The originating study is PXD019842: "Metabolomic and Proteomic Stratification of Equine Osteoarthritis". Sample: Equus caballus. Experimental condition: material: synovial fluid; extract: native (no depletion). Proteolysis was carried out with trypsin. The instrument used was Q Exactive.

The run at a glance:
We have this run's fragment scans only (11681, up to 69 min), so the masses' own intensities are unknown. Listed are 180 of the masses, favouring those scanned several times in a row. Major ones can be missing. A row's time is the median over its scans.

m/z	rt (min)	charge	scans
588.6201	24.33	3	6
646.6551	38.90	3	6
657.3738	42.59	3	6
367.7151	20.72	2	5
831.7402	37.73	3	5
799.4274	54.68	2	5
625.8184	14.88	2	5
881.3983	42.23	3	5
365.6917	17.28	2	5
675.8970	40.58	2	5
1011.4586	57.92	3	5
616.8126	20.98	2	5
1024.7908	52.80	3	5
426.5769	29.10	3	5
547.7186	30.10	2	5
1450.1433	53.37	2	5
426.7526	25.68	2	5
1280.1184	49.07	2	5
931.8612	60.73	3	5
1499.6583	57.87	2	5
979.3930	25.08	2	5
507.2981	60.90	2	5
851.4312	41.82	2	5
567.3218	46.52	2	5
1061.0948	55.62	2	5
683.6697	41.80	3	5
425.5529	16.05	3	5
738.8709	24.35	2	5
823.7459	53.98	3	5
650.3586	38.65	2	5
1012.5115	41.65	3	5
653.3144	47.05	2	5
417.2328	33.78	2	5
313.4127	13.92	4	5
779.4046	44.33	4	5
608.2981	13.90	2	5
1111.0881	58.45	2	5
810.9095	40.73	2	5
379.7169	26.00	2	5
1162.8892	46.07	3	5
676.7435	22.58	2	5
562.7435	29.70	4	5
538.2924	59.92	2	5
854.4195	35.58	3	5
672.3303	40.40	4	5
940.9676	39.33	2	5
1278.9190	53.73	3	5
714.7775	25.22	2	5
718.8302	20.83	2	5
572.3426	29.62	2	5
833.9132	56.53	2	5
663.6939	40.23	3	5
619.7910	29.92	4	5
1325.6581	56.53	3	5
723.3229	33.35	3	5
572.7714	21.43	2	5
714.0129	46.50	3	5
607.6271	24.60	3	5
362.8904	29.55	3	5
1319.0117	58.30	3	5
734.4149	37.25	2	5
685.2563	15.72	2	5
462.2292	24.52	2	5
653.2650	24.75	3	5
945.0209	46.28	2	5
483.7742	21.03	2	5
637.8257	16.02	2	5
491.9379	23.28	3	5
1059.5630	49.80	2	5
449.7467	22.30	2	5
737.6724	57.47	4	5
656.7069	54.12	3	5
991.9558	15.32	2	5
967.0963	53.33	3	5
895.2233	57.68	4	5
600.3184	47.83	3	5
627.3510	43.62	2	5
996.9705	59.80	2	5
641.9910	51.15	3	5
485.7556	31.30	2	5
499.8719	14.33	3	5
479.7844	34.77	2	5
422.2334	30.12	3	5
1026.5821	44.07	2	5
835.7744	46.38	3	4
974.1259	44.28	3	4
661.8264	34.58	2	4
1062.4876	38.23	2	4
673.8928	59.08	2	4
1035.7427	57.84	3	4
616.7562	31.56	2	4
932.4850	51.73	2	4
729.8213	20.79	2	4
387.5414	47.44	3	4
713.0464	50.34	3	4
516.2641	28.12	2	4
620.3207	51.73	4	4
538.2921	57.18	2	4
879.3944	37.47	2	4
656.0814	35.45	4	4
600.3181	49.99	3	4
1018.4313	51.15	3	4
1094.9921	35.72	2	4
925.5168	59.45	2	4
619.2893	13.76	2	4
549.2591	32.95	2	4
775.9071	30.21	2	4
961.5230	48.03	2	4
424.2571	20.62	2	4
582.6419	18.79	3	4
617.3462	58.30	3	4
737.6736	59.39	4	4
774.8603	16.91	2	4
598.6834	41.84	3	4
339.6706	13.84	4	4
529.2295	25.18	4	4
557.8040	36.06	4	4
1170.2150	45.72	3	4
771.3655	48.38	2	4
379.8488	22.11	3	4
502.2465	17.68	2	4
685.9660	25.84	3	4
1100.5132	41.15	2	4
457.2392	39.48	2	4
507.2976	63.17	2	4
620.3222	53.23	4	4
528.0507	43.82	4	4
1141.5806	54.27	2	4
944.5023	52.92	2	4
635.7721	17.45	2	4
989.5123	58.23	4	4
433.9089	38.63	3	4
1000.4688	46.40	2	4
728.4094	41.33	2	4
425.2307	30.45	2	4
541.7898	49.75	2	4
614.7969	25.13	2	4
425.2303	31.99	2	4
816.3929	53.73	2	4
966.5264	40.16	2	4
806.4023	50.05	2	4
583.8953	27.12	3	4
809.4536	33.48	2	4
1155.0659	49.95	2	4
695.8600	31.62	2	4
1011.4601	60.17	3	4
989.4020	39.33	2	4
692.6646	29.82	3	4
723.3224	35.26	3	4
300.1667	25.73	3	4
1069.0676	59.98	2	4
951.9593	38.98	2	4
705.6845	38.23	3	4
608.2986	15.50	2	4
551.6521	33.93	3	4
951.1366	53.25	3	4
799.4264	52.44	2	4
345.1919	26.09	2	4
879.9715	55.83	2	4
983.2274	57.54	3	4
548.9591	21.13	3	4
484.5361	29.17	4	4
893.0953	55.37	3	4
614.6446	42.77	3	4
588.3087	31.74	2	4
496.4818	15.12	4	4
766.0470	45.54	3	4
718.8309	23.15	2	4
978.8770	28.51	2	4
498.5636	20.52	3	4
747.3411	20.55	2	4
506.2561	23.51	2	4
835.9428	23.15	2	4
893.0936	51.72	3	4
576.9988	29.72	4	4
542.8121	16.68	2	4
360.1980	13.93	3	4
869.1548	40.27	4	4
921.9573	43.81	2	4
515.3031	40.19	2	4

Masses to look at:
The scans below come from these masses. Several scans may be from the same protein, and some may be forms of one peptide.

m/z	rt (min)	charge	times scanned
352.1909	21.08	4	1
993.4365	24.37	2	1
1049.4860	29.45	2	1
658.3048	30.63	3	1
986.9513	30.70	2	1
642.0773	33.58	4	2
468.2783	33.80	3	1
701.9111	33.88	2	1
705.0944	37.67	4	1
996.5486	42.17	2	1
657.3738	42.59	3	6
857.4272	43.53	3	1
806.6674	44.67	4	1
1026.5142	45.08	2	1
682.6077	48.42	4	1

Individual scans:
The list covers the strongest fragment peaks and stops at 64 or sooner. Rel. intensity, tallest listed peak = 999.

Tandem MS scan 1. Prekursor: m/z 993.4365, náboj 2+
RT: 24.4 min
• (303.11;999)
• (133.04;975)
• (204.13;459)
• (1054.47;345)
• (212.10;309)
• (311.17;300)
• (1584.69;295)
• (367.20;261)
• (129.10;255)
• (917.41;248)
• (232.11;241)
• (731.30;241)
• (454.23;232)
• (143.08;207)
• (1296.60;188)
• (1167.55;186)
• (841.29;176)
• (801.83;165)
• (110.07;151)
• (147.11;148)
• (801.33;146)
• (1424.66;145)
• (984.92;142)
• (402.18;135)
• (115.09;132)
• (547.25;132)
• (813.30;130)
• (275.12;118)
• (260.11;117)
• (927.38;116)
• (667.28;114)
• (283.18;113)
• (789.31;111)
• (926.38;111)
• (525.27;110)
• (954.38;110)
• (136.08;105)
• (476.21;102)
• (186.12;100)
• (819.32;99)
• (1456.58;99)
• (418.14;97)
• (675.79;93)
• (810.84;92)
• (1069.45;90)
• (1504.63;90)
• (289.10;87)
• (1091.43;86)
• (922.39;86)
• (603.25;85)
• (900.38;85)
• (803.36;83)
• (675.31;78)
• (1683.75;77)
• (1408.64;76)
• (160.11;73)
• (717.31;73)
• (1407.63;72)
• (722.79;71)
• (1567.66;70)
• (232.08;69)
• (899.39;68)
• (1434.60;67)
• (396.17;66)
Ions assigned: none
Likeliest peptide: none found

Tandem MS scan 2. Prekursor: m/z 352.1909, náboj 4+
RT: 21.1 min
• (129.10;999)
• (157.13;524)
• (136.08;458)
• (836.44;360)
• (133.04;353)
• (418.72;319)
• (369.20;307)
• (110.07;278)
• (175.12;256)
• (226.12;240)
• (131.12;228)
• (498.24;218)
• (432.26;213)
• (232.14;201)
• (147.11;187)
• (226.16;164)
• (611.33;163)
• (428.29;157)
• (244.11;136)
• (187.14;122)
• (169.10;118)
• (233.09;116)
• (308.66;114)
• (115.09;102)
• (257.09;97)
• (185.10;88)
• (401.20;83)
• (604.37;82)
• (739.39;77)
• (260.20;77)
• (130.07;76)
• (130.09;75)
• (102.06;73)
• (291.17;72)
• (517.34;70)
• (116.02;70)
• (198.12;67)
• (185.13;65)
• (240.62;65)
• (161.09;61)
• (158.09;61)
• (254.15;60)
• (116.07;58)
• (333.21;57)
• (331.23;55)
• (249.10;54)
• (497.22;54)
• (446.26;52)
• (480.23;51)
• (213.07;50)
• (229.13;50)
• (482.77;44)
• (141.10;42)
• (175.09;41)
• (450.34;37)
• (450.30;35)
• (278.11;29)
Ions assigned: 157.13 is a2 | 836.44 is y7 | 133.04 is immonium C(cam) | 418.72 is y7²⁺ | 369.20 is y3 | 110.07 is immonium H | 175.12 is y1 | 498.24 is y4 | 232.14 is y2 | 611.33 is y5 | 185.10 is y3²⁺ | 739.39 is y6 | 102.06 is immonium E | 185.13 is b2 | 240.62 is y4-H2O²⁺ | 158.09 is y1-NH3 | 480.23 is y4-H2O | 482.77 is y8²⁺
Likeliest peptide: ALC[Carbamidomethyl]PKPQIEHGR
Match confidence: firm, 99%
Lower-ranked matches: none in contention
Protein: Complement component 4 binding protein alpha (C4BPA, A0A3Q2HVB6)

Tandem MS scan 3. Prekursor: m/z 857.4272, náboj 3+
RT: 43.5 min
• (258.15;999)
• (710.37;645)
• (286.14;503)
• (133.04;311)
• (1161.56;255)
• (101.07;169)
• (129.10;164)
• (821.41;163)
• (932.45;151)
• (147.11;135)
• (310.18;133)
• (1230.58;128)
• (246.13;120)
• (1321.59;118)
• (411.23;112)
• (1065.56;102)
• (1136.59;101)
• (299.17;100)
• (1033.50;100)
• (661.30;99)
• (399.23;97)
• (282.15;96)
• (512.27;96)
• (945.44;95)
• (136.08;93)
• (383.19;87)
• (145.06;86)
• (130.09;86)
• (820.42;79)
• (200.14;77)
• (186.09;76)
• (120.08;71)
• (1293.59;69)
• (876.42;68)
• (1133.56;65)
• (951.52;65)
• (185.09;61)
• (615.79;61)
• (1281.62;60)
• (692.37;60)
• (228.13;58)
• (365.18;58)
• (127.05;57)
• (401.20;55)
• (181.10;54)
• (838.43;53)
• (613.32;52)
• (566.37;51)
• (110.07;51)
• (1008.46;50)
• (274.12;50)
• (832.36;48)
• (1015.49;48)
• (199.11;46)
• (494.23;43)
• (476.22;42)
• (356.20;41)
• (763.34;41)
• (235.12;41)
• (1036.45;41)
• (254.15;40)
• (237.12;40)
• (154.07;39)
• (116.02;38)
Ions assigned: 258.15 is a2 | 710.37 is y6 | 286.14 is b2 | 133.04 is immonium C(cam) | 1161.56 is b9 | 101.07 is immonium Q | 129.10 is y1-H2O | 821.41 is y7-NH3 | 932.45 is b7 | 147.11 is y1 | 310.18 is y2 | 246.13 is internal C[Carbamidomethyl]L-CO | 1321.59 is b10 | 411.23 is y3 | 1065.56 is y9 | 1136.59 is y10 | 299.17 is internal LAN | 1033.50 is b8 | 661.30 is b10²⁺ | 399.23 is b3 | 512.27 is y4 | 136.08 is immonium Y | 145.06 is a1 | 130.09 is y1-NH3 | 820.42 is y7-H2O | 200.14 is internal NL-CO | 186.09 is internal AN | 120.08 is immonium F | 1293.59 is a10 | 1133.56 is a9 | 951.52 is y8 | 692.37 is y6-H2O | 228.13 is internal NL | 401.20 is internal PTTT | 181.10 is internal PT-H2O | 838.43 is y7 | 613.32 is y5 | 274.12 is internal C[Carbamidomethyl]L | 1015.49 is b8-H2O | 199.11 is internal PT | 356.20 is internal NLQ
Likeliest peptide: [Carbamidomethyl]-DLLFRDDTQC[Carbamidomethyl]LANLQPTTTYK
Match confidence: fair, 65%
Lower-ranked matches: D[Carbamidomethyl]LLFRDDTQC[Carbamidomethyl]LANLQPTTTYK - speculative, 10%
Too few site-determining ions to place the modification firmly.
Protein: Serotransferrin (TF, P27425), if the peptide is right

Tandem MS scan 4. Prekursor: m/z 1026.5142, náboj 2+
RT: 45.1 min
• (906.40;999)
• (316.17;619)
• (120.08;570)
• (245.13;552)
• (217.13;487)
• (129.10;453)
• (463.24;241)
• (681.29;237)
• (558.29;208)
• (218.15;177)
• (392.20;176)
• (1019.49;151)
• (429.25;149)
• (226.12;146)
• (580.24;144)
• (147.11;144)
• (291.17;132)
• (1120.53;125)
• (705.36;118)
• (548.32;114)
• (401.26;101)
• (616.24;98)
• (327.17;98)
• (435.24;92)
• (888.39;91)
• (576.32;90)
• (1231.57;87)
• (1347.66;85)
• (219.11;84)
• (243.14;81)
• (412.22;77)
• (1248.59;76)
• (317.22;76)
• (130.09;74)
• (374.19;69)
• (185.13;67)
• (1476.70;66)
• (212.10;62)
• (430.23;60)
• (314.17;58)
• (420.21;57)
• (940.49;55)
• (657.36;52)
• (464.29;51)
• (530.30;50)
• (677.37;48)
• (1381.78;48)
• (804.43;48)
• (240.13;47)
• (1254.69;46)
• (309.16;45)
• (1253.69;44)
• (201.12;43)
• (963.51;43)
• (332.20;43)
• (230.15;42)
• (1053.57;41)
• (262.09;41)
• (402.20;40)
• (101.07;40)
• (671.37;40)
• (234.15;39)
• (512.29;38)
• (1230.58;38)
Ions assigned: 906.40 is y8 | 316.17 is internal PFA | 120.08 is immonium F | 245.13 is b2 | 217.13 is a2 | 129.10 is y1-H2O | 463.24 is b4 | 681.29 is y6 | 392.20 is b3 | 1019.49 is y9 | 429.25 is internal PFAL | 226.12 is internal PQ | 580.24 is y5 | 147.11 is y1 | 291.17 is y3 | 1120.53 is y10 | 705.36 is b6 | 548.32 is a5 | 616.24 is internal PQTC[Carbamidomethyl]E | 327.17 is internal PQT | 435.24 is a4 | 888.39 is y8-H2O | 576.32 is b5 | 1231.57 is y11-NH3 | 1347.66 is y12 | 219.11 is internal FA | 243.14 is internal LE | 1248.59 is y11 | 130.09 is y1-NH3 | 374.19 is b3-H2O | 185.13 is internal AL | 1476.70 is y13 | 314.17 is internal ALE | 420.21 is y4 | 657.36 is internal PFALEV | 677.37 is a6 | 804.43 is b7 | 309.16 is internal PQT-H2O | 332.20 is internal FAL | 262.09 is internal TC[Carbamidomethyl] | 402.20 is y4-H2O | 101.07 is immonium Q | 234.15 is y2 | 1230.58 is y11-H2O
Likeliest peptide: FPFALEVQTLPQTC[Carbamidomethyl]EGSK
Match confidence: firm, 99%
Lower-ranked matches: none in contention
Protein: Alpha-2-macroglobulin (A2M, F6RI47)
Looks chimeric with: ATKEQLKTVLGNFSAFVAK/2 at m/z 1026.58, with 218.15 is y2 | 317.22 is y3 | 430.23 is b4 | 464.29 is y4 | 558.29 is b5 | 671.37 is b6 | 940.49 is y9 | 1053.57 is y10 | 1253.69 is y12 | 1381.78 is y13

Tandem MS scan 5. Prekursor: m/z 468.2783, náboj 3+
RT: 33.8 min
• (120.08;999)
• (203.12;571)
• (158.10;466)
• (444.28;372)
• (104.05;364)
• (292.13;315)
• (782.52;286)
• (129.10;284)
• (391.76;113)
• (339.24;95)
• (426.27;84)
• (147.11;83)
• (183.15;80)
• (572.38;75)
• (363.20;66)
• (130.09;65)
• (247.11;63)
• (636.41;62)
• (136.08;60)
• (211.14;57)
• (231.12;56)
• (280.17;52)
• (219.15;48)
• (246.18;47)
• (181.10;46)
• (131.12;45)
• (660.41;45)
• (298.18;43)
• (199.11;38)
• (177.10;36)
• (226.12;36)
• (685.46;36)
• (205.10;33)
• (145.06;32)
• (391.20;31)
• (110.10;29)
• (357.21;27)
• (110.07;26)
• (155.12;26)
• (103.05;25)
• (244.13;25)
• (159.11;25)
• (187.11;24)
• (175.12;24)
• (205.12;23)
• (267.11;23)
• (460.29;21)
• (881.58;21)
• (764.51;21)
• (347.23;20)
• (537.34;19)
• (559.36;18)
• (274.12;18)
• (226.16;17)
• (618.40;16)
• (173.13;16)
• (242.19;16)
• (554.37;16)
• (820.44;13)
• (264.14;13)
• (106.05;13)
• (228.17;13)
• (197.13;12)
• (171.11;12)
Ions assigned: 120.08 is immonium F | 203.12 is a2 | 444.28 is y4 | 104.05 is immonium M | 292.13 is internal SGF | 782.52 is y7 | 129.10 is y1-H2O | 391.76 is y7²⁺ | 339.24 is internal PLK | 426.27 is y4-H2O | 147.11 is y1 | 183.15 is internal PL-CO | 572.38 is y5 | 130.09 is y1-NH3 | 636.41 is internal PLKPTV | 211.14 is internal PL | 231.12 is b2 | 280.17 is internal PTV-H2O | 246.18 is y2 | 181.10 is internal PT-H2O | 298.18 is internal PTV | 199.11 is internal PT | 177.10 is internal GF-CO | 226.12 is internal VSG-H2O | 685.46 is y6 | 205.10 is internal GF | 145.06 is internal SG | 391.20 is internal VSGF | 244.13 is internal VSG | 159.11 is internal VS-CO | 187.11 is internal VS | 881.58 is y8 | 764.51 is y7-H2O | 347.23 is y3 | 537.34 is internal PLKPT | 274.12 is internal SGF-H2O | 226.16 is internal KP | 242.19 is internal LK | 554.37 is y5-H2O | 228.17 is y2-H2O | 197.13 is internal VP | 171.11 is internal PT-CO
Likeliest peptide: MVSGFVPLKPTVK
Match confidence: firm, 99%
Lower-ranked matches: none in contention
Protein: Alpha-2-macroglobulin (A2M, F6RI47)

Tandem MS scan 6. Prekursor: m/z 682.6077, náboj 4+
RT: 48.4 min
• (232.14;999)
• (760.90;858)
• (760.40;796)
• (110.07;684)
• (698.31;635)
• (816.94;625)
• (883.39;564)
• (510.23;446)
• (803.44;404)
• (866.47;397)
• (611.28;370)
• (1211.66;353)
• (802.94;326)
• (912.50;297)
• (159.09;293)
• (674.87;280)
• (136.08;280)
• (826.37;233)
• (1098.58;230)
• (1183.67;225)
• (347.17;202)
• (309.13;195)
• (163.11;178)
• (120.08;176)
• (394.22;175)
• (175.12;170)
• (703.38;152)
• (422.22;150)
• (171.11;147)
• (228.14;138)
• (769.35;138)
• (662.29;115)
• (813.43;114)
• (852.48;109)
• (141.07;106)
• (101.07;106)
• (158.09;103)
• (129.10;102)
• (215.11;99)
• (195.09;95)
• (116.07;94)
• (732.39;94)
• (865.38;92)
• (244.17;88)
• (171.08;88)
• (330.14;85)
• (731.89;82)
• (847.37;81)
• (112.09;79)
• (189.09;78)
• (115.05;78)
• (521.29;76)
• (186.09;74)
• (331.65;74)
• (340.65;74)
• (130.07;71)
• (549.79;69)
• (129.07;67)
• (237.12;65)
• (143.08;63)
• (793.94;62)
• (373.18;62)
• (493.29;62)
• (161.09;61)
Ions assigned: 232.14 is y2 | 760.90 is b14²⁺ 13C | 760.40 is b14²⁺ | 110.07 is immonium H | 698.31 is y6 | 816.94 is b15²⁺ | 883.39 is y9 | 510.23 is y4 | 866.47 is b16²⁺ | 611.28 is y5 | 1211.66 is b10 | 912.50 is b8 | 159.09 is immonium W | 674.87 is b11²⁺ | 136.08 is immonium Y | 826.37 is y8 | 1098.58 is b9 | 1183.67 is a10 | 347.17 is y3 | 309.13 is internal HGGG | 175.12 is y1 | 703.38 is b12²⁺ | 171.11 is internal GL | 228.14 is internal GGL | 769.35 is y7 | 813.43 is b7 | 101.07 is internal GA-CO | 158.09 is y1-NH3 | 215.11 is y2-NH3 | 195.09 is internal HG | 732.39 is b13²⁺ 13C | 865.38 is y9-H2O | 330.14 is y3-NH3 | 731.89 is b13²⁺ | 112.09 is immonium R-NH3 | 189.09 is a2 | 115.05 is internal GG | 186.09 is internal GGA | 340.65 is y6-H2O²⁺ | 549.79 is b9²⁺ | 129.07 is internal GA | 373.18 is b3
Likeliest peptide: ESRLPVMVWIHGGGLVLGGASTYDGR
Match confidence: firm, 99%
Lower-ranked matches: none in contention
Protein: Carboxylic ester hydrolase (LOC100050685, A0A9L0SFT5)

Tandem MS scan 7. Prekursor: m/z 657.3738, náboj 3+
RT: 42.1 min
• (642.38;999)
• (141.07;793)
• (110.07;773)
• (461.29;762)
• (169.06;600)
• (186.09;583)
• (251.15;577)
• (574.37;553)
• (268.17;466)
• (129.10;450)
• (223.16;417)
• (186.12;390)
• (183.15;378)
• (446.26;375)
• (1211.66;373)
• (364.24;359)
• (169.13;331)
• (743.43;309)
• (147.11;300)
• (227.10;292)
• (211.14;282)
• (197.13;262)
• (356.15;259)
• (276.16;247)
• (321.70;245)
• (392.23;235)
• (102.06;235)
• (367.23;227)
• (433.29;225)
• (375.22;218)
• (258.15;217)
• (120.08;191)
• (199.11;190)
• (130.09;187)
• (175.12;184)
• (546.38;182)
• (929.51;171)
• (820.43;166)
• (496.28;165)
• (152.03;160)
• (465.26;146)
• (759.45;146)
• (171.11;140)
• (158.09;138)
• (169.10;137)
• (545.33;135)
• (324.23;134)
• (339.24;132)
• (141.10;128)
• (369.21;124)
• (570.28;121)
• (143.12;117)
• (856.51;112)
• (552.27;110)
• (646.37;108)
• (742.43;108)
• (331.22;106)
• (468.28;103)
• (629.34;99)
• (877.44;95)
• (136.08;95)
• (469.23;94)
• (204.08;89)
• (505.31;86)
Ions assigned: 642.38 is y6 | 110.07 is immonium H | 461.29 is internal PILH | 169.06 is b2-NH3 | 186.09 is b2 | 574.37 is internal PILHI | 268.17 is internal PVA | 129.10 is y1-H2O | 446.26 is y4 | 1211.66 is y11 | 364.24 is internal ILH | 743.43 is y7 | 147.11 is y1 | 356.15 is internal PEE | 276.16 is y2 | 321.70 is y6²⁺ | 102.06 is immonium E | 367.23 is internal PVAV | 375.22 is y3 | 258.15 is y2-H2O | 130.09 is y1-NH3 | 496.28 is internal PVAVE | 759.45 is b7 | 158.09 is a2 | 545.33 is y5 | 324.23 is internal PIL | 369.21 is internal TPVA | 570.28 is internal PEELT | 856.51 is b8 | 646.37 is b6 | 742.43 is b7-NH3 | 629.34 is b6-NH3 | 469.23 is internal IPEE
Likeliest peptide: ANPILHIPEELTPVAVEK
Match confidence: firm, 99%
Lower-ranked matches: none in contention
Protein: Carboxylic ester hydrolase (LOC100050685, A0A9L0SFT5)

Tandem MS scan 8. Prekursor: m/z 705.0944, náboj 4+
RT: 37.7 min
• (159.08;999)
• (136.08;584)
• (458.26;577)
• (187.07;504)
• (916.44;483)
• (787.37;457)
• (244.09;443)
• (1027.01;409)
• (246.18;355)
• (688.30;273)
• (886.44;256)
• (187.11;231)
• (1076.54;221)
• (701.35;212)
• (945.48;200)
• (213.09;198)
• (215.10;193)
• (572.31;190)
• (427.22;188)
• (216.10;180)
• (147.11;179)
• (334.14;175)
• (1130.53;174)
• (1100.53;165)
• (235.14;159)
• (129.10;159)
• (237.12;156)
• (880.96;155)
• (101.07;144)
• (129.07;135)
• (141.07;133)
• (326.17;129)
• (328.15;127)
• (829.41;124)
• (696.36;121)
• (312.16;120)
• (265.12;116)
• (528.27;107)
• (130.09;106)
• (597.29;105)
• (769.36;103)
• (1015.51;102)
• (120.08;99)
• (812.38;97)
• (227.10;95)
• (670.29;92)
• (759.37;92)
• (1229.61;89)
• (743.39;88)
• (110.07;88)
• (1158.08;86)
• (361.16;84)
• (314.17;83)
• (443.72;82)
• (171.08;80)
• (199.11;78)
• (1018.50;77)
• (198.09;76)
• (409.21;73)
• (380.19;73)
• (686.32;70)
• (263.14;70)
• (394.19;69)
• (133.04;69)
Ions assigned: 159.08 is a2 | 136.08 is immonium Y | 187.07 is b2 | 244.09 is b3 | 1027.01 is y16²⁺ | 1076.54 is y17²⁺ | 945.48 is y15²⁺ | 216.10 is a3 | 147.11 is y1 | 129.10 is y1-H2O | 880.96 is y14²⁺ | 101.07 is immonium Q | 130.09 is y1-NH3 | 120.08 is immonium F | 743.39 is y12²⁺ | 110.07 is immonium H | 1158.08 is y18²⁺ | 1018.50 is y16-NH3²⁺
Likeliest peptide: DAGASTYVYEFQH[Carbamidomethyl]RPSFSSVMRPK
Match confidence: speculative, 25%
Lower-ranked matches: DAGASTYVYEFQHRPSFSSVM[Carbamidomethyl]RPK - speculative, 15%
Too few site-determining ions to place the modification firmly.
Protein: Carboxylic ester hydrolase (LOC100050685, A0A9L0SFT5), if the peptide is right

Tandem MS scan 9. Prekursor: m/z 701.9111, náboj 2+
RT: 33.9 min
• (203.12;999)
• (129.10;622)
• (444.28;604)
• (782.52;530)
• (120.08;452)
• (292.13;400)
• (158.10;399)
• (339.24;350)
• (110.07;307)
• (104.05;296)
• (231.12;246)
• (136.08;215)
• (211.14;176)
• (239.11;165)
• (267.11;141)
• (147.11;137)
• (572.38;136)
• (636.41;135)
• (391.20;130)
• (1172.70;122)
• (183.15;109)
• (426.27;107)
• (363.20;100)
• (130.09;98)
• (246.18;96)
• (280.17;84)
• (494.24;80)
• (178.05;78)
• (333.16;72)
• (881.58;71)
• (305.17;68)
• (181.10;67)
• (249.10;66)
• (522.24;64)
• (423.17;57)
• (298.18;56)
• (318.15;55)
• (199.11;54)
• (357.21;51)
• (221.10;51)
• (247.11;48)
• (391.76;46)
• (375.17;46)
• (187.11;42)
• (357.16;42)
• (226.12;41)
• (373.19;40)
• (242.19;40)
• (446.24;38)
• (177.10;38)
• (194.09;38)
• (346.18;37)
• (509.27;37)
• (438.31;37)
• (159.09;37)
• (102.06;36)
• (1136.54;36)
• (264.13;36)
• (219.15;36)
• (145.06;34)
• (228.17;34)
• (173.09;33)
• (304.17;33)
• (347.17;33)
Same neutral mass as scan 5, at another charge and at about the same time. Shared peaks include that scan's b2, y1, y2, y4, y5, y7, y7²⁺ and y8.
Ions assigned: 203.12 is a2 | 129.10 is y1-H2O | 444.28 is y4 | 782.52 is y7 | 120.08 is immonium F | 292.13 is internal SGF | 339.24 is internal PLK | 104.05 is immonium M | 231.12 is b2 | 211.14 is internal PL | 147.11 is y1 | 572.38 is y5 | 636.41 is internal PLKPTV | 391.20 is internal VSGF | 1172.70 is y11 | 183.15 is internal PL-CO | 426.27 is y4-H2O | 130.09 is y1-NH3 | 246.18 is y2 | 280.17 is internal PTV-H2O | 494.24 is a5 | 881.58 is y8 | 181.10 is internal PT-H2O | 522.24 is b5 | 298.18 is internal PTV | 318.15 is b3 | 199.11 is internal PT | 391.76 is y7²⁺ | 375.17 is b4 | 187.11 is internal VS | 357.16 is b4-H2O | 242.19 is internal LK | 438.31 is internal VPLK | 145.06 is internal SG | 228.17 is y2-H2O | 304.17 is internal GFV | 347.17 is a4
Likeliest peptide: MVSGFVPLKPTVK
Match confidence: firm, 99%
Lower-ranked matches: none in contention
Protein: Alpha-2-macroglobulin (A2M, F6RI47)

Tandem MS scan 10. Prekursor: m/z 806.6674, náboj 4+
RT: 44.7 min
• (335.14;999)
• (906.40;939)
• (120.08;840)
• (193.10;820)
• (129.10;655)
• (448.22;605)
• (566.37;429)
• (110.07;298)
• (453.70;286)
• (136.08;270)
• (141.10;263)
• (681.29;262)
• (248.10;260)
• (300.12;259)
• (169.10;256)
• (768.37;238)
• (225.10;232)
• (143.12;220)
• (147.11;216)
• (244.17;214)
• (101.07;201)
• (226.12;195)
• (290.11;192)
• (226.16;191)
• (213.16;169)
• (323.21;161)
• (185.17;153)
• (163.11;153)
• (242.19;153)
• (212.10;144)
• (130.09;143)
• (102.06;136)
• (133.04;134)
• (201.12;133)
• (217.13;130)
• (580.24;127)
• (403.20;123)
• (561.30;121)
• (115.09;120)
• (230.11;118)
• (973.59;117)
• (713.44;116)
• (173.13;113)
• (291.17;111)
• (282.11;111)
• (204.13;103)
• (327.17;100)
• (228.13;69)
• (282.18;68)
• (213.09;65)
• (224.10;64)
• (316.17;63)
Ions assigned: 335.14 is b2 | 906.40 is y8 | 120.08 is immonium F | 193.10 is a1 | 129.10 is y1-H2O | 448.22 is b3 | 453.70 is y8²⁺ | 136.08 is immonium Y | 681.29 is y6 | 147.11 is y1 | 101.07 is immonium Q | 226.12 is internal PQ | 212.10 is internal QT-H2O | 130.09 is y1-NH3 | 102.06 is immonium E | 133.04 is immonium C(cam) | 580.24 is y5 | 561.30 is b4 | 230.11 is internal QT | 291.17 is y3 | 282.11 is y5-NH3²⁺ | 327.17 is internal PQT | 228.13 is internal NI | 316.17 is internal PFA
Likeliest peptide: [Carbamidomethyl]-YNILPEKEKFPFALEVQTLPQTC[Carbamidomethyl]EGSK
Match confidence: tentative, 40%
Lower-ranked matches: none in contention
Protein: Alpha-2-macroglobulin (A2M, F6RI47), if the peptide is right

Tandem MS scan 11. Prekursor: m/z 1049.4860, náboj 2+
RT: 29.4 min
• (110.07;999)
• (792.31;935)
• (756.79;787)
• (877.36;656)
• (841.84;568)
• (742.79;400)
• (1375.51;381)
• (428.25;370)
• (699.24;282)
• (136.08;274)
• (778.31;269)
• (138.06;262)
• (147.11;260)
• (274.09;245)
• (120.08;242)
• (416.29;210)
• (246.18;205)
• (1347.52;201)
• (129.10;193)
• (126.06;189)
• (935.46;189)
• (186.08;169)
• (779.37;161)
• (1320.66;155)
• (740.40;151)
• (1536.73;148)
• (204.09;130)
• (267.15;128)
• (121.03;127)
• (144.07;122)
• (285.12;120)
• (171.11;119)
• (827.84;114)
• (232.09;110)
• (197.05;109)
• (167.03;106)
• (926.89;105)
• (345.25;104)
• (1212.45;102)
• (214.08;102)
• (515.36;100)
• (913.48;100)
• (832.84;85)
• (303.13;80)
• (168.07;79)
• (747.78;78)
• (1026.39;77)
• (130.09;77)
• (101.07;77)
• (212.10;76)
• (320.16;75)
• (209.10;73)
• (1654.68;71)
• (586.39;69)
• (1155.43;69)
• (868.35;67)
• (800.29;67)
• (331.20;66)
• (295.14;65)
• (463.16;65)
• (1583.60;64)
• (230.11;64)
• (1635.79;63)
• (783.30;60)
Ions assigned: 110.07 is immonium H | 792.31 is b15²⁺ | 756.79 is b14²⁺ | 877.36 is b17²⁺ | 841.84 is b16²⁺ | 1375.51 is b13 | 136.08 is immonium Y | 778.31 is b8 | 147.11 is y1 | 416.29 is y4 | 246.18 is y2 | 1347.52 is a13 | 129.10 is y1-H2O | 1320.66 is y12 | 1536.73 is y14 | 285.12 is b4-H2O | 171.11 is internal AV | 232.09 is b3 | 926.89 is b18²⁺ | 345.25 is y3 | 1212.45 is b12 | 214.08 is b3-H2O | 515.36 is y5 | 832.84 is b16-H2O²⁺ | 303.13 is b4 | 747.78 is b14-H2O²⁺ | 130.09 is y1-NH3 | 209.10 is internal HA | 586.39 is y6 | 1155.43 is b11 | 868.35 is b17-H2O²⁺ | 463.16 is b5 | 1583.60 is b15 | 1635.79 is y15 | 783.30 is b15-H2O²⁺
Likeliest peptide: SGSAC[Carbamidomethyl]VDTPEEGYHAVAVVK + a sodium ion in place of a proton (+21.982 Da) (site open)
Match confidence: good, 90%
Lower-ranked matches: none in contention
Protein: Serotransferrin (TF, P27425)

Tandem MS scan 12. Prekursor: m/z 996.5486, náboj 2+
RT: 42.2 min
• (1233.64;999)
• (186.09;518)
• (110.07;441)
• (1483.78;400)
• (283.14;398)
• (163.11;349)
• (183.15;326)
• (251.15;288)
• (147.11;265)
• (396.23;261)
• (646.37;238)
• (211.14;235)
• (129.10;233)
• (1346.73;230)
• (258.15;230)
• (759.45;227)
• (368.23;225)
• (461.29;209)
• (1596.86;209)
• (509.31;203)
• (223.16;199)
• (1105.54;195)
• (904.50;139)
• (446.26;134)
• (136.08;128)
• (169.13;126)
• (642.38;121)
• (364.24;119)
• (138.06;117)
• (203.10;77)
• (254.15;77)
Relative to scan 7, the neutral mass is about 21.98 Da heavier. The peaks in common include scan 7's b2, b6, b7, y1, y4 and y6. Moved by the same mass: scan 7's y11 to 1233.64.
Ions assigned: 1233.64 is y11 | 186.09 is b2 | 110.07 is immonium H | 1483.78 is y13 | 283.14 is b3 | 183.15 is internal PI-CO | 251.15 is internal LH | 147.11 is y1 | 396.23 is b4 | 646.37 is b6 | 211.14 is internal PI | 129.10 is y1-H2O | 1346.73 is y12 | 258.15 is y2-H2O | 759.45 is b7 | 368.23 is a4 | 461.29 is internal PILH | 1596.86 is y14 | 509.31 is b5 | 223.16 is internal LH-CO | 446.26 is y4 | 642.38 is y6 | 364.24 is internal ILH
Likeliest peptide: ANPILHIPEELTPVAVEK plus a sodium ion in place of a proton (+21.982 Da), site not determined
Match confidence: good, 90%
Lower-ranked matches: none in contention
Protein: Carboxylic ester hydrolase (LOC100050685, A0A9L0SFT5)

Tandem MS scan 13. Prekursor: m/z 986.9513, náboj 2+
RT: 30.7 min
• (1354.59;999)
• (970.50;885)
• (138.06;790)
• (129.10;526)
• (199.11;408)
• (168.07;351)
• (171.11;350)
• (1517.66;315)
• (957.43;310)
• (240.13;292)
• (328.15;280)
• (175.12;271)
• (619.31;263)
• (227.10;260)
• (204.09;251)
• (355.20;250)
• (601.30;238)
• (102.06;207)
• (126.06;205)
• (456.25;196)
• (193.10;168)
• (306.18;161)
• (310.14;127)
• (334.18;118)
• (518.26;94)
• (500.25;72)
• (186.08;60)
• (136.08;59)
Ions assigned: 1354.59 is y11 | 199.11 is b2 | 171.11 is a2 | 1517.66 is y12 | 957.43 is y7 | 328.15 is b3 | 175.12 is y1 | 619.31 is b5 | 227.10 is internal PE | 355.20 is internal PEK | 601.30 is b5-H2O | 102.06 is immonium E | 456.25 is b4 | 310.14 is b3-H2O | 518.26 is internal PEKY | 136.08 is immonium Y
Likeliest peptide: TPEKYPNADLTMNYC[Carbamidomethyl]R
Match confidence: good, 90%
Lower-ranked matches: none in contention
Protein: Plasminogen (PLG, A0A9L0SQ87)

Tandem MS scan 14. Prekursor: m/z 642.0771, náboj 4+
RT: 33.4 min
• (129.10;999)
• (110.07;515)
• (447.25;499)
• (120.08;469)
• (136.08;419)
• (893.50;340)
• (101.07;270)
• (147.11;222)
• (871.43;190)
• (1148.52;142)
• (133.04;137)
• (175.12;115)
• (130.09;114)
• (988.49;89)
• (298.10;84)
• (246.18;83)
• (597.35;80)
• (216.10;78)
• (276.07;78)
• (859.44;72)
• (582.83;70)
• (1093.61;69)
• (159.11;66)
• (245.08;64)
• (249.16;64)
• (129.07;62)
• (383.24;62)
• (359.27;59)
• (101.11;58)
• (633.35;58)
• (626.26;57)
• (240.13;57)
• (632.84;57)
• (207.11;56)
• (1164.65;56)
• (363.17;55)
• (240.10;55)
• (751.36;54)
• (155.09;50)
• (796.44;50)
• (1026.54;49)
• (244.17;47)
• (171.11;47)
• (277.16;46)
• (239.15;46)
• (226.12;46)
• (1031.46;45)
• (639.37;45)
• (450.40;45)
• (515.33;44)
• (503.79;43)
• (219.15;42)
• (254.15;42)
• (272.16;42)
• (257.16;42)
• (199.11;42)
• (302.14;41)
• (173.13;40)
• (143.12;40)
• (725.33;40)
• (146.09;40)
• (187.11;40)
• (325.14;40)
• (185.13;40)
Ions assigned: 110.07 is immonium H | 447.25 is y8²⁺ | 136.08 is immonium Y | 893.50 is y8 | 133.04 is immonium C(cam) | 175.12 is y1 | 582.83 is y11²⁺ | 1093.61 is y10 | 101.11 is a1 | 1164.65 is y11 | 796.44 is y7 | 639.37 is y12²⁺ | 515.33 is y5 | 503.79 is y9²⁺ | 254.15 is internal LAS-H2O | 272.16 is internal LAS | 199.11 is b2-NH3 | 302.14 is internal SVD
Likeliest peptide: KSVDEYKDC[Carbamidomethyl]YLASIPSH[Carbamidomethyl]AVVAR
Match confidence: tentative, 40%
Lower-ranked matches: none in contention
Protein: Serotransferrin (TF, P27425), if the peptide is right

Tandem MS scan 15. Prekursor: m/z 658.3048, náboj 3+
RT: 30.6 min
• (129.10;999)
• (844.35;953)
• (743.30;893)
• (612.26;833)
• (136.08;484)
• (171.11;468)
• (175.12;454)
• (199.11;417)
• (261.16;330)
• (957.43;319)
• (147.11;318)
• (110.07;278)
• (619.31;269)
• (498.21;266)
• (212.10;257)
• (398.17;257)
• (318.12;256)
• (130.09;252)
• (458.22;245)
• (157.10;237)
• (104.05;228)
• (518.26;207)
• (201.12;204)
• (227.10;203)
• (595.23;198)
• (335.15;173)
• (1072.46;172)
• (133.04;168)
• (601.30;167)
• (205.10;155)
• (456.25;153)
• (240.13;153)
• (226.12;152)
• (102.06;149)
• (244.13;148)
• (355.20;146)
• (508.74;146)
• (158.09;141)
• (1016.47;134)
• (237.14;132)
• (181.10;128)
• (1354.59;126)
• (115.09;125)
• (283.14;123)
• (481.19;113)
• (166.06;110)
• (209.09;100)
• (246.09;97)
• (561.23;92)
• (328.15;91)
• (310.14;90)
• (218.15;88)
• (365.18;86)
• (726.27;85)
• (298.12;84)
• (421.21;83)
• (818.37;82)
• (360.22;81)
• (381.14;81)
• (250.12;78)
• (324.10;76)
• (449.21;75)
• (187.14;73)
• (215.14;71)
Same neutral mass as scan 13, at another charge and at about the same time. Recurring here: that scan's b2, b3, b4, b5, y1, y7 and y11.
Ions assigned: 844.35 is y6 | 743.30 is y5 | 612.26 is y4 | 136.08 is immonium Y | 171.11 is a2 | 175.12 is y1 | 199.11 is b2 | 957.43 is y7 | 619.31 is b5 | 498.21 is y3 | 212.10 is internal PN | 398.17 is internal PNAD | 318.12 is y2-NH3 | 104.05 is immonium M | 518.26 is internal PEKY | 227.10 is internal PE | 595.23 is y4-NH3 | 335.15 is y2 | 1072.46 is y8 | 133.04 is immonium C(cam) | 601.30 is b5-H2O | 456.25 is b4 | 102.06 is immonium E | 355.20 is internal PEK | 508.74 is b9²⁺ | 158.09 is y1-NH3 | 1016.47 is b9 | 181.10 is b2-H2O | 1354.59 is y11 | 283.14 is internal PNA | 481.19 is y3-NH3 | 209.09 is internal PE-H2O | 246.09 is internal MN | 328.15 is b3 | 310.14 is b3-H2O | 726.27 is y5-NH3 | 298.12 is y4-NH3²⁺ | 421.21 is internal EKY | 324.10 is internal YC[Carbamidomethyl] | 187.14 is internal LT-CO | 215.14 is internal LT
Likeliest peptide: TPEKYPNADLTMNYC[Carbamidomethyl]R
Match confidence: firm, 99%
Lower-ranked matches: none in contention
Protein: Plasminogen (PLG, A0A9L0SQ87)

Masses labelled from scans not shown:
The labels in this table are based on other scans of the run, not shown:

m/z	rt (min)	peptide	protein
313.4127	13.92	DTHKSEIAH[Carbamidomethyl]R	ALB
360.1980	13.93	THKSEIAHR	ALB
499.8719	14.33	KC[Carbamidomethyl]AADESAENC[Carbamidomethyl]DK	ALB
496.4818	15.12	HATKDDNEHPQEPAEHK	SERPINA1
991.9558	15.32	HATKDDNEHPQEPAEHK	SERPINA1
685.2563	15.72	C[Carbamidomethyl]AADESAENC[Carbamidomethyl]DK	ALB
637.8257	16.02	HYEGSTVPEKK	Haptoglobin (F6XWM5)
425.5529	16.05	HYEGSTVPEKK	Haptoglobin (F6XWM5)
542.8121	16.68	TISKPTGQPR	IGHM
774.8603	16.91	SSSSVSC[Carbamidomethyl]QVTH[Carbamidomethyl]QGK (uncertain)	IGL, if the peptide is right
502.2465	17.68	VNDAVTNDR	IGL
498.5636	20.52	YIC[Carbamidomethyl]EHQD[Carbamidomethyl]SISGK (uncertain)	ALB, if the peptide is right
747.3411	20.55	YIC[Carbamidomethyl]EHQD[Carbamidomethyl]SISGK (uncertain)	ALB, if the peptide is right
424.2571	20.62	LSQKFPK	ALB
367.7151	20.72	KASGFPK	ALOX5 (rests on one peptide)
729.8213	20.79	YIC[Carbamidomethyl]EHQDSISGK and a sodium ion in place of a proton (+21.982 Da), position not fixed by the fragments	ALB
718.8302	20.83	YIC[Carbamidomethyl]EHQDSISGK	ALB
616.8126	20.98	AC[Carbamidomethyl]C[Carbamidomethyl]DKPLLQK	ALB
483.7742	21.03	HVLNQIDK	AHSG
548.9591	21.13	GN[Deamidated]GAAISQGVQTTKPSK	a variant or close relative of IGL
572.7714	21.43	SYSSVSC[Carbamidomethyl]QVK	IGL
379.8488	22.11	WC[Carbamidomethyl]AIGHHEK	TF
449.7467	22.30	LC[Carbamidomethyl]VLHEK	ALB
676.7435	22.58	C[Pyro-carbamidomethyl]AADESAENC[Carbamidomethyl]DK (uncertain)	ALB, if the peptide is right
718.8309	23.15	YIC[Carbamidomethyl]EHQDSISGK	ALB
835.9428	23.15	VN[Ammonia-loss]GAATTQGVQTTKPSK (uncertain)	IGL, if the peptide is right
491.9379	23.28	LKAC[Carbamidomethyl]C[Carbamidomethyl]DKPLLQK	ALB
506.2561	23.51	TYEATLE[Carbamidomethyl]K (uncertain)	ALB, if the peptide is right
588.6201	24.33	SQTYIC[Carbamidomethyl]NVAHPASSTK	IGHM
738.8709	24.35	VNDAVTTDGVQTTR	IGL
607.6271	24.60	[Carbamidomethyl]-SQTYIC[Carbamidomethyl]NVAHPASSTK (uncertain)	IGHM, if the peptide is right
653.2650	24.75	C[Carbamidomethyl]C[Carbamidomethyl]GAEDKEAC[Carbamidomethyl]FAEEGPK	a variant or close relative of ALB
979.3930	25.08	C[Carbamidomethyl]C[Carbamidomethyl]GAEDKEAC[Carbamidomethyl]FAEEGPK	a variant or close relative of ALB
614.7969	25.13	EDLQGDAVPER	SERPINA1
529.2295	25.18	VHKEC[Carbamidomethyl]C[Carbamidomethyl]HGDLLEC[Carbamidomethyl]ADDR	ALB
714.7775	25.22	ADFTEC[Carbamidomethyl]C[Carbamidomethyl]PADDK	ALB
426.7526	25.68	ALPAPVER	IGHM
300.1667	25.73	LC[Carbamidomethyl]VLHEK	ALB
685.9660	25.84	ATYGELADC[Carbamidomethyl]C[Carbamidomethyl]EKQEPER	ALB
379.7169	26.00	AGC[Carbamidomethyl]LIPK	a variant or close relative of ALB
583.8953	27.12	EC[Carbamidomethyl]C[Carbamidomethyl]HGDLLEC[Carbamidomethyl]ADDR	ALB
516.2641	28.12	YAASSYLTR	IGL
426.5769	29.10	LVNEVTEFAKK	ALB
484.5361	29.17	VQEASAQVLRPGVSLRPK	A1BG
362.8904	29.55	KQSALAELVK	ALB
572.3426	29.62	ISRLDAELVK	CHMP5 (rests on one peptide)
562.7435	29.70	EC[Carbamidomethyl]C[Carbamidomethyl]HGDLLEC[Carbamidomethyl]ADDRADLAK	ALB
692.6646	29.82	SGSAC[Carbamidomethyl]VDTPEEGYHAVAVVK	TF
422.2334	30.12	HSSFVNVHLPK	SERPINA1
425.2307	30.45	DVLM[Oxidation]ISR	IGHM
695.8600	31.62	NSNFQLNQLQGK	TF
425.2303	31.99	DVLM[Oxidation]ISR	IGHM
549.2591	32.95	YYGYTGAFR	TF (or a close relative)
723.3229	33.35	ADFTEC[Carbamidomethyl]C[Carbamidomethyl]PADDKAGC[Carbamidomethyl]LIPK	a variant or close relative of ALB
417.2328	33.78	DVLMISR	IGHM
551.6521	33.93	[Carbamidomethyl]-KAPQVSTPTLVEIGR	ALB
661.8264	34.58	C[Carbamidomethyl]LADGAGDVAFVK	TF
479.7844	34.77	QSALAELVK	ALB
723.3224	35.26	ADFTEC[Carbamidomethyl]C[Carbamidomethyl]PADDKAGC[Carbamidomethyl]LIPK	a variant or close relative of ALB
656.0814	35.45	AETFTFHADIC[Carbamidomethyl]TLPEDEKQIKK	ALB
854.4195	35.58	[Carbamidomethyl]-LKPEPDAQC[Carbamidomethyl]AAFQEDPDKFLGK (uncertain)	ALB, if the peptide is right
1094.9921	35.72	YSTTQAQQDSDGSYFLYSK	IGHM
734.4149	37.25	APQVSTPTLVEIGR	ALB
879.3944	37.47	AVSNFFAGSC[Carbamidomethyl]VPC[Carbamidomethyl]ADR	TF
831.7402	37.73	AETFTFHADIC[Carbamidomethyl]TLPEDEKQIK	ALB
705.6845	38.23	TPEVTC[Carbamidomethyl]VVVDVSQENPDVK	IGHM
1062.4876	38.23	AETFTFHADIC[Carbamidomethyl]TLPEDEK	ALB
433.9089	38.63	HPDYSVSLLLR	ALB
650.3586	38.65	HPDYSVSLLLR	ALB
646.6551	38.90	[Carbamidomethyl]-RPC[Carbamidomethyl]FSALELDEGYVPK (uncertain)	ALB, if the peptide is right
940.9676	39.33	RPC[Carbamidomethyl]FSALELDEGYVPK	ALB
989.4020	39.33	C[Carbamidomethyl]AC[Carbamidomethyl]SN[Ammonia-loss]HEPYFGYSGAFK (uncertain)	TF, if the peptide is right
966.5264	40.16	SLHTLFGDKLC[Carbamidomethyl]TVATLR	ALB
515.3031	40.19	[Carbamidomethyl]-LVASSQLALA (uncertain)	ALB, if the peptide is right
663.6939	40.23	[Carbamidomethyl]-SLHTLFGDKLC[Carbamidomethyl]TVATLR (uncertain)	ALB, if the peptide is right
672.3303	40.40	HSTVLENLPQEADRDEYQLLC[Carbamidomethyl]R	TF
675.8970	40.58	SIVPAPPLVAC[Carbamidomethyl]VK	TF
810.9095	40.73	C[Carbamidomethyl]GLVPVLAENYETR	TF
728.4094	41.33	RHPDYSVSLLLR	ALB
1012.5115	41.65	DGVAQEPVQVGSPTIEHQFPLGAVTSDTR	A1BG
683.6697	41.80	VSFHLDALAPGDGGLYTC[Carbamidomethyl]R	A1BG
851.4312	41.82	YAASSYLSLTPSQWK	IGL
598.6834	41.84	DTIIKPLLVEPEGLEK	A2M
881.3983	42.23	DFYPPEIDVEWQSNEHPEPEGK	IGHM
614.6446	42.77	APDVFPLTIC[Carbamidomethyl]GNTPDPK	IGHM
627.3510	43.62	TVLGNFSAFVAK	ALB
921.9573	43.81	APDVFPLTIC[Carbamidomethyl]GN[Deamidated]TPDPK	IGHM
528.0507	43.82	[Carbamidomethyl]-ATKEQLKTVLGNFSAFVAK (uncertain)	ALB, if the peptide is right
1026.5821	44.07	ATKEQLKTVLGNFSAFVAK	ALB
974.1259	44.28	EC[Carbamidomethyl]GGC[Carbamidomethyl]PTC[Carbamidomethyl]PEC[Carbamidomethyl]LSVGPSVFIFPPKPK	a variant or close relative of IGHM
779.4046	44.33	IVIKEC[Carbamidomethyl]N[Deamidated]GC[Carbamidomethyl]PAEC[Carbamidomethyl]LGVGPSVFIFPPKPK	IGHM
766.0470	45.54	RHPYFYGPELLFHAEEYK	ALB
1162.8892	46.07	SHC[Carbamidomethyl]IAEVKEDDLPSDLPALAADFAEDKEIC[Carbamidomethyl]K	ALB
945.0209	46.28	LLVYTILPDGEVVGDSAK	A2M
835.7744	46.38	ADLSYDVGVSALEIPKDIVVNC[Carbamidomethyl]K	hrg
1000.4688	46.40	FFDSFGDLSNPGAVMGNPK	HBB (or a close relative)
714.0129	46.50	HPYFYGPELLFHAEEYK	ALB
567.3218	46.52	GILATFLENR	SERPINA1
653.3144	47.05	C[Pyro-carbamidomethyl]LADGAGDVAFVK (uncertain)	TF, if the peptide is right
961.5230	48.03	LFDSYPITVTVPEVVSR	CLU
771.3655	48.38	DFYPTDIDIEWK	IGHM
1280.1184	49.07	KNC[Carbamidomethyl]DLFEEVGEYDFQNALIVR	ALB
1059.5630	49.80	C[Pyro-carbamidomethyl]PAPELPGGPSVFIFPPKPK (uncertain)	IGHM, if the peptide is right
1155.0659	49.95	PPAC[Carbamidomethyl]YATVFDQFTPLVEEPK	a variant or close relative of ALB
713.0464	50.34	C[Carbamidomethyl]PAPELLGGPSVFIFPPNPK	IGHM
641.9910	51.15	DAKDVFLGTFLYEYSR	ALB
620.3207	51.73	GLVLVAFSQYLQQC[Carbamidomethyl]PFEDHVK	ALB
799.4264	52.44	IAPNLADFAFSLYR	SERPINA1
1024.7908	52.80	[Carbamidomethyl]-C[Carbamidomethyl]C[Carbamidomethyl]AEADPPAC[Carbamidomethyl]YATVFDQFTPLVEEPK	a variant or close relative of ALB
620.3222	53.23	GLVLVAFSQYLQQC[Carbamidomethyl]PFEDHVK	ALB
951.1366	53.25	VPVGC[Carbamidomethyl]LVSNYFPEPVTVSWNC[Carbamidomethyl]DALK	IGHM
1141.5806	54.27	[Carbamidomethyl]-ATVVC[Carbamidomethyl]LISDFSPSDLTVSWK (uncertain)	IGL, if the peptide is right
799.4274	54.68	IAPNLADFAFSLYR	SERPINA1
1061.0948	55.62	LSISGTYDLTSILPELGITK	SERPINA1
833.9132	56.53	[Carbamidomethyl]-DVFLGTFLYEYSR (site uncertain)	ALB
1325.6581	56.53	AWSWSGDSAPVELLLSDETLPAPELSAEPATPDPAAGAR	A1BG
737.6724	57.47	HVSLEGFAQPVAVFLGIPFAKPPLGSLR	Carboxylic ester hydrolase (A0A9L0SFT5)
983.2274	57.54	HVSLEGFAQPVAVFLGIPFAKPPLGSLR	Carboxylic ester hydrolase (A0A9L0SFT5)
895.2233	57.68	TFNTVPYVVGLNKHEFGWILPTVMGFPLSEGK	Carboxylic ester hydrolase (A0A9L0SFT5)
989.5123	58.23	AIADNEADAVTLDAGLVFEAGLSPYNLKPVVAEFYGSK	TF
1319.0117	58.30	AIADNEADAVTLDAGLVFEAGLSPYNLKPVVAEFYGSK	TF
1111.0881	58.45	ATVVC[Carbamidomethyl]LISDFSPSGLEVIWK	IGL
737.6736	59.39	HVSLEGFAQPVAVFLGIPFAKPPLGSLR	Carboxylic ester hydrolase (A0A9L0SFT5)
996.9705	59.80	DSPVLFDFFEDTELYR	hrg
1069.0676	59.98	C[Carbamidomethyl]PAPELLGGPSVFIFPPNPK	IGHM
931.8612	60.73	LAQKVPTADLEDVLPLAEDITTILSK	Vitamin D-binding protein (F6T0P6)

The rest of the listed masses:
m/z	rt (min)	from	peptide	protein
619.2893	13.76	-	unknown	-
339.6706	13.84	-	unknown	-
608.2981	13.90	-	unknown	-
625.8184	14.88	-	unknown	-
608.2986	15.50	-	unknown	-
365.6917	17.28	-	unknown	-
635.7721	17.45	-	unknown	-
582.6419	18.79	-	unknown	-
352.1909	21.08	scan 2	ALC[Carbamidomethyl]PKPQIEHGR	C4BPA
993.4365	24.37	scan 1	unknown	-
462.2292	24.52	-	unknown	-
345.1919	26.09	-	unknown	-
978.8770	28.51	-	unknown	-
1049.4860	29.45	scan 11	SGSAC[Carbamidomethyl]VDTPEEGYHAVAVVK with a sodium ion in place of a proton (+21.982 Da) (unlocalised)	TF
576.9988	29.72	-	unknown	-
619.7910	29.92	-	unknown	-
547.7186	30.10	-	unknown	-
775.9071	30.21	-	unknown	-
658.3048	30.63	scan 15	TPEKYPNADLTMNYC[Carbamidomethyl]R	PLG
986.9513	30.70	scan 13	TPEKYPNADLTMNYC[Carbamidomethyl]R	PLG
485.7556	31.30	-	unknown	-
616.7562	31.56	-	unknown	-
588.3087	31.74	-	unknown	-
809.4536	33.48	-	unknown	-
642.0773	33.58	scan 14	KSVDEYKDC[Carbamidomethyl]YLASIPSH[Carbamidomethyl]AVVAR (only a guess)	TF, if the peptide is right
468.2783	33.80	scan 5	MVSGFVPLKPTVK	A2M
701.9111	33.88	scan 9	MVSGFVPLKPTVK	A2M
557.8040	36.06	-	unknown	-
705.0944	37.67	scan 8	DAGASTYVYEFQH[Carbamidomethyl]RPSFSSVMRPK (only a guess)	Carboxylic ester hydrolase (A0A9L0SFT5), if the peptide is right
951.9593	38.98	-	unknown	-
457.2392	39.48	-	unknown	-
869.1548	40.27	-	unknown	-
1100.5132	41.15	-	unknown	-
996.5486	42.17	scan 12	ANPILHIPEELTPVAVEK + a sodium ion in place of a proton (+21.982 Da) (site open)	Carboxylic ester hydrolase (A0A9L0SFT5)
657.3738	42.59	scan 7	ANPILHIPEELTPVAVEK	Carboxylic ester hydrolase (A0A9L0SFT5)
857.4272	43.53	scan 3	[Carbamidomethyl]-DLLFRDDTQC[Carbamidomethyl]LANLQPTTTYK (uncertain)	TF, if the peptide is right
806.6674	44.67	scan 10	[Carbamidomethyl]-YNILPEKEKFPFALEVQTLPQTC[Carbamidomethyl]EGSK (only a guess)	A2M, if the peptide is right
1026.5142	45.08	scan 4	FPFALEVQTLPQTC[Carbamidomethyl]EGSK	A2M
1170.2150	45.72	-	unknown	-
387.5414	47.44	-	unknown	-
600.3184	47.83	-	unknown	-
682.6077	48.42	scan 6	ESRLPVMVWIHGGGLVLGGASTYDGR	Carboxylic ester hydrolase (A0A9L0SFT5)
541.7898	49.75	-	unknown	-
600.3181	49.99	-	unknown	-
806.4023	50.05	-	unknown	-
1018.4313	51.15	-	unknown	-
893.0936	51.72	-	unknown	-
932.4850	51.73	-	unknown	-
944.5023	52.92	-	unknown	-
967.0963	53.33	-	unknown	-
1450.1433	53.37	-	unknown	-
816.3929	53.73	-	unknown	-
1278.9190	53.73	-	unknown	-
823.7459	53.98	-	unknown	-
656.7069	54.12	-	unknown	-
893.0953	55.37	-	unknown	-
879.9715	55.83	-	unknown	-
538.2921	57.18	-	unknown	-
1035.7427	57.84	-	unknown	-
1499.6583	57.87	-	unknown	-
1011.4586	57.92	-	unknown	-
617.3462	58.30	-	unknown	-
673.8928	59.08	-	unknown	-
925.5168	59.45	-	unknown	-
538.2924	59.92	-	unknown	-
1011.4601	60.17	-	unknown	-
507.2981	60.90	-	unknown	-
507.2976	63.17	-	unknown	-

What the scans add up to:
- Scans 4, 5 and 9: 2 peptides of Alpha-2-macroglobulin (A2M, F6RI47). These scans cover residues 1341-1358 and 1387-1399 of its 1476 residues. Scan 10 may belong here too.
- Scans 6, 7 and 12: 2 peptides of Carboxylic ester hydrolase (LOC100050685, A0A9L0SFT5). These scans cover residues 131-156 and 371-388 of its 550 residues. Scan 8 may belong here too.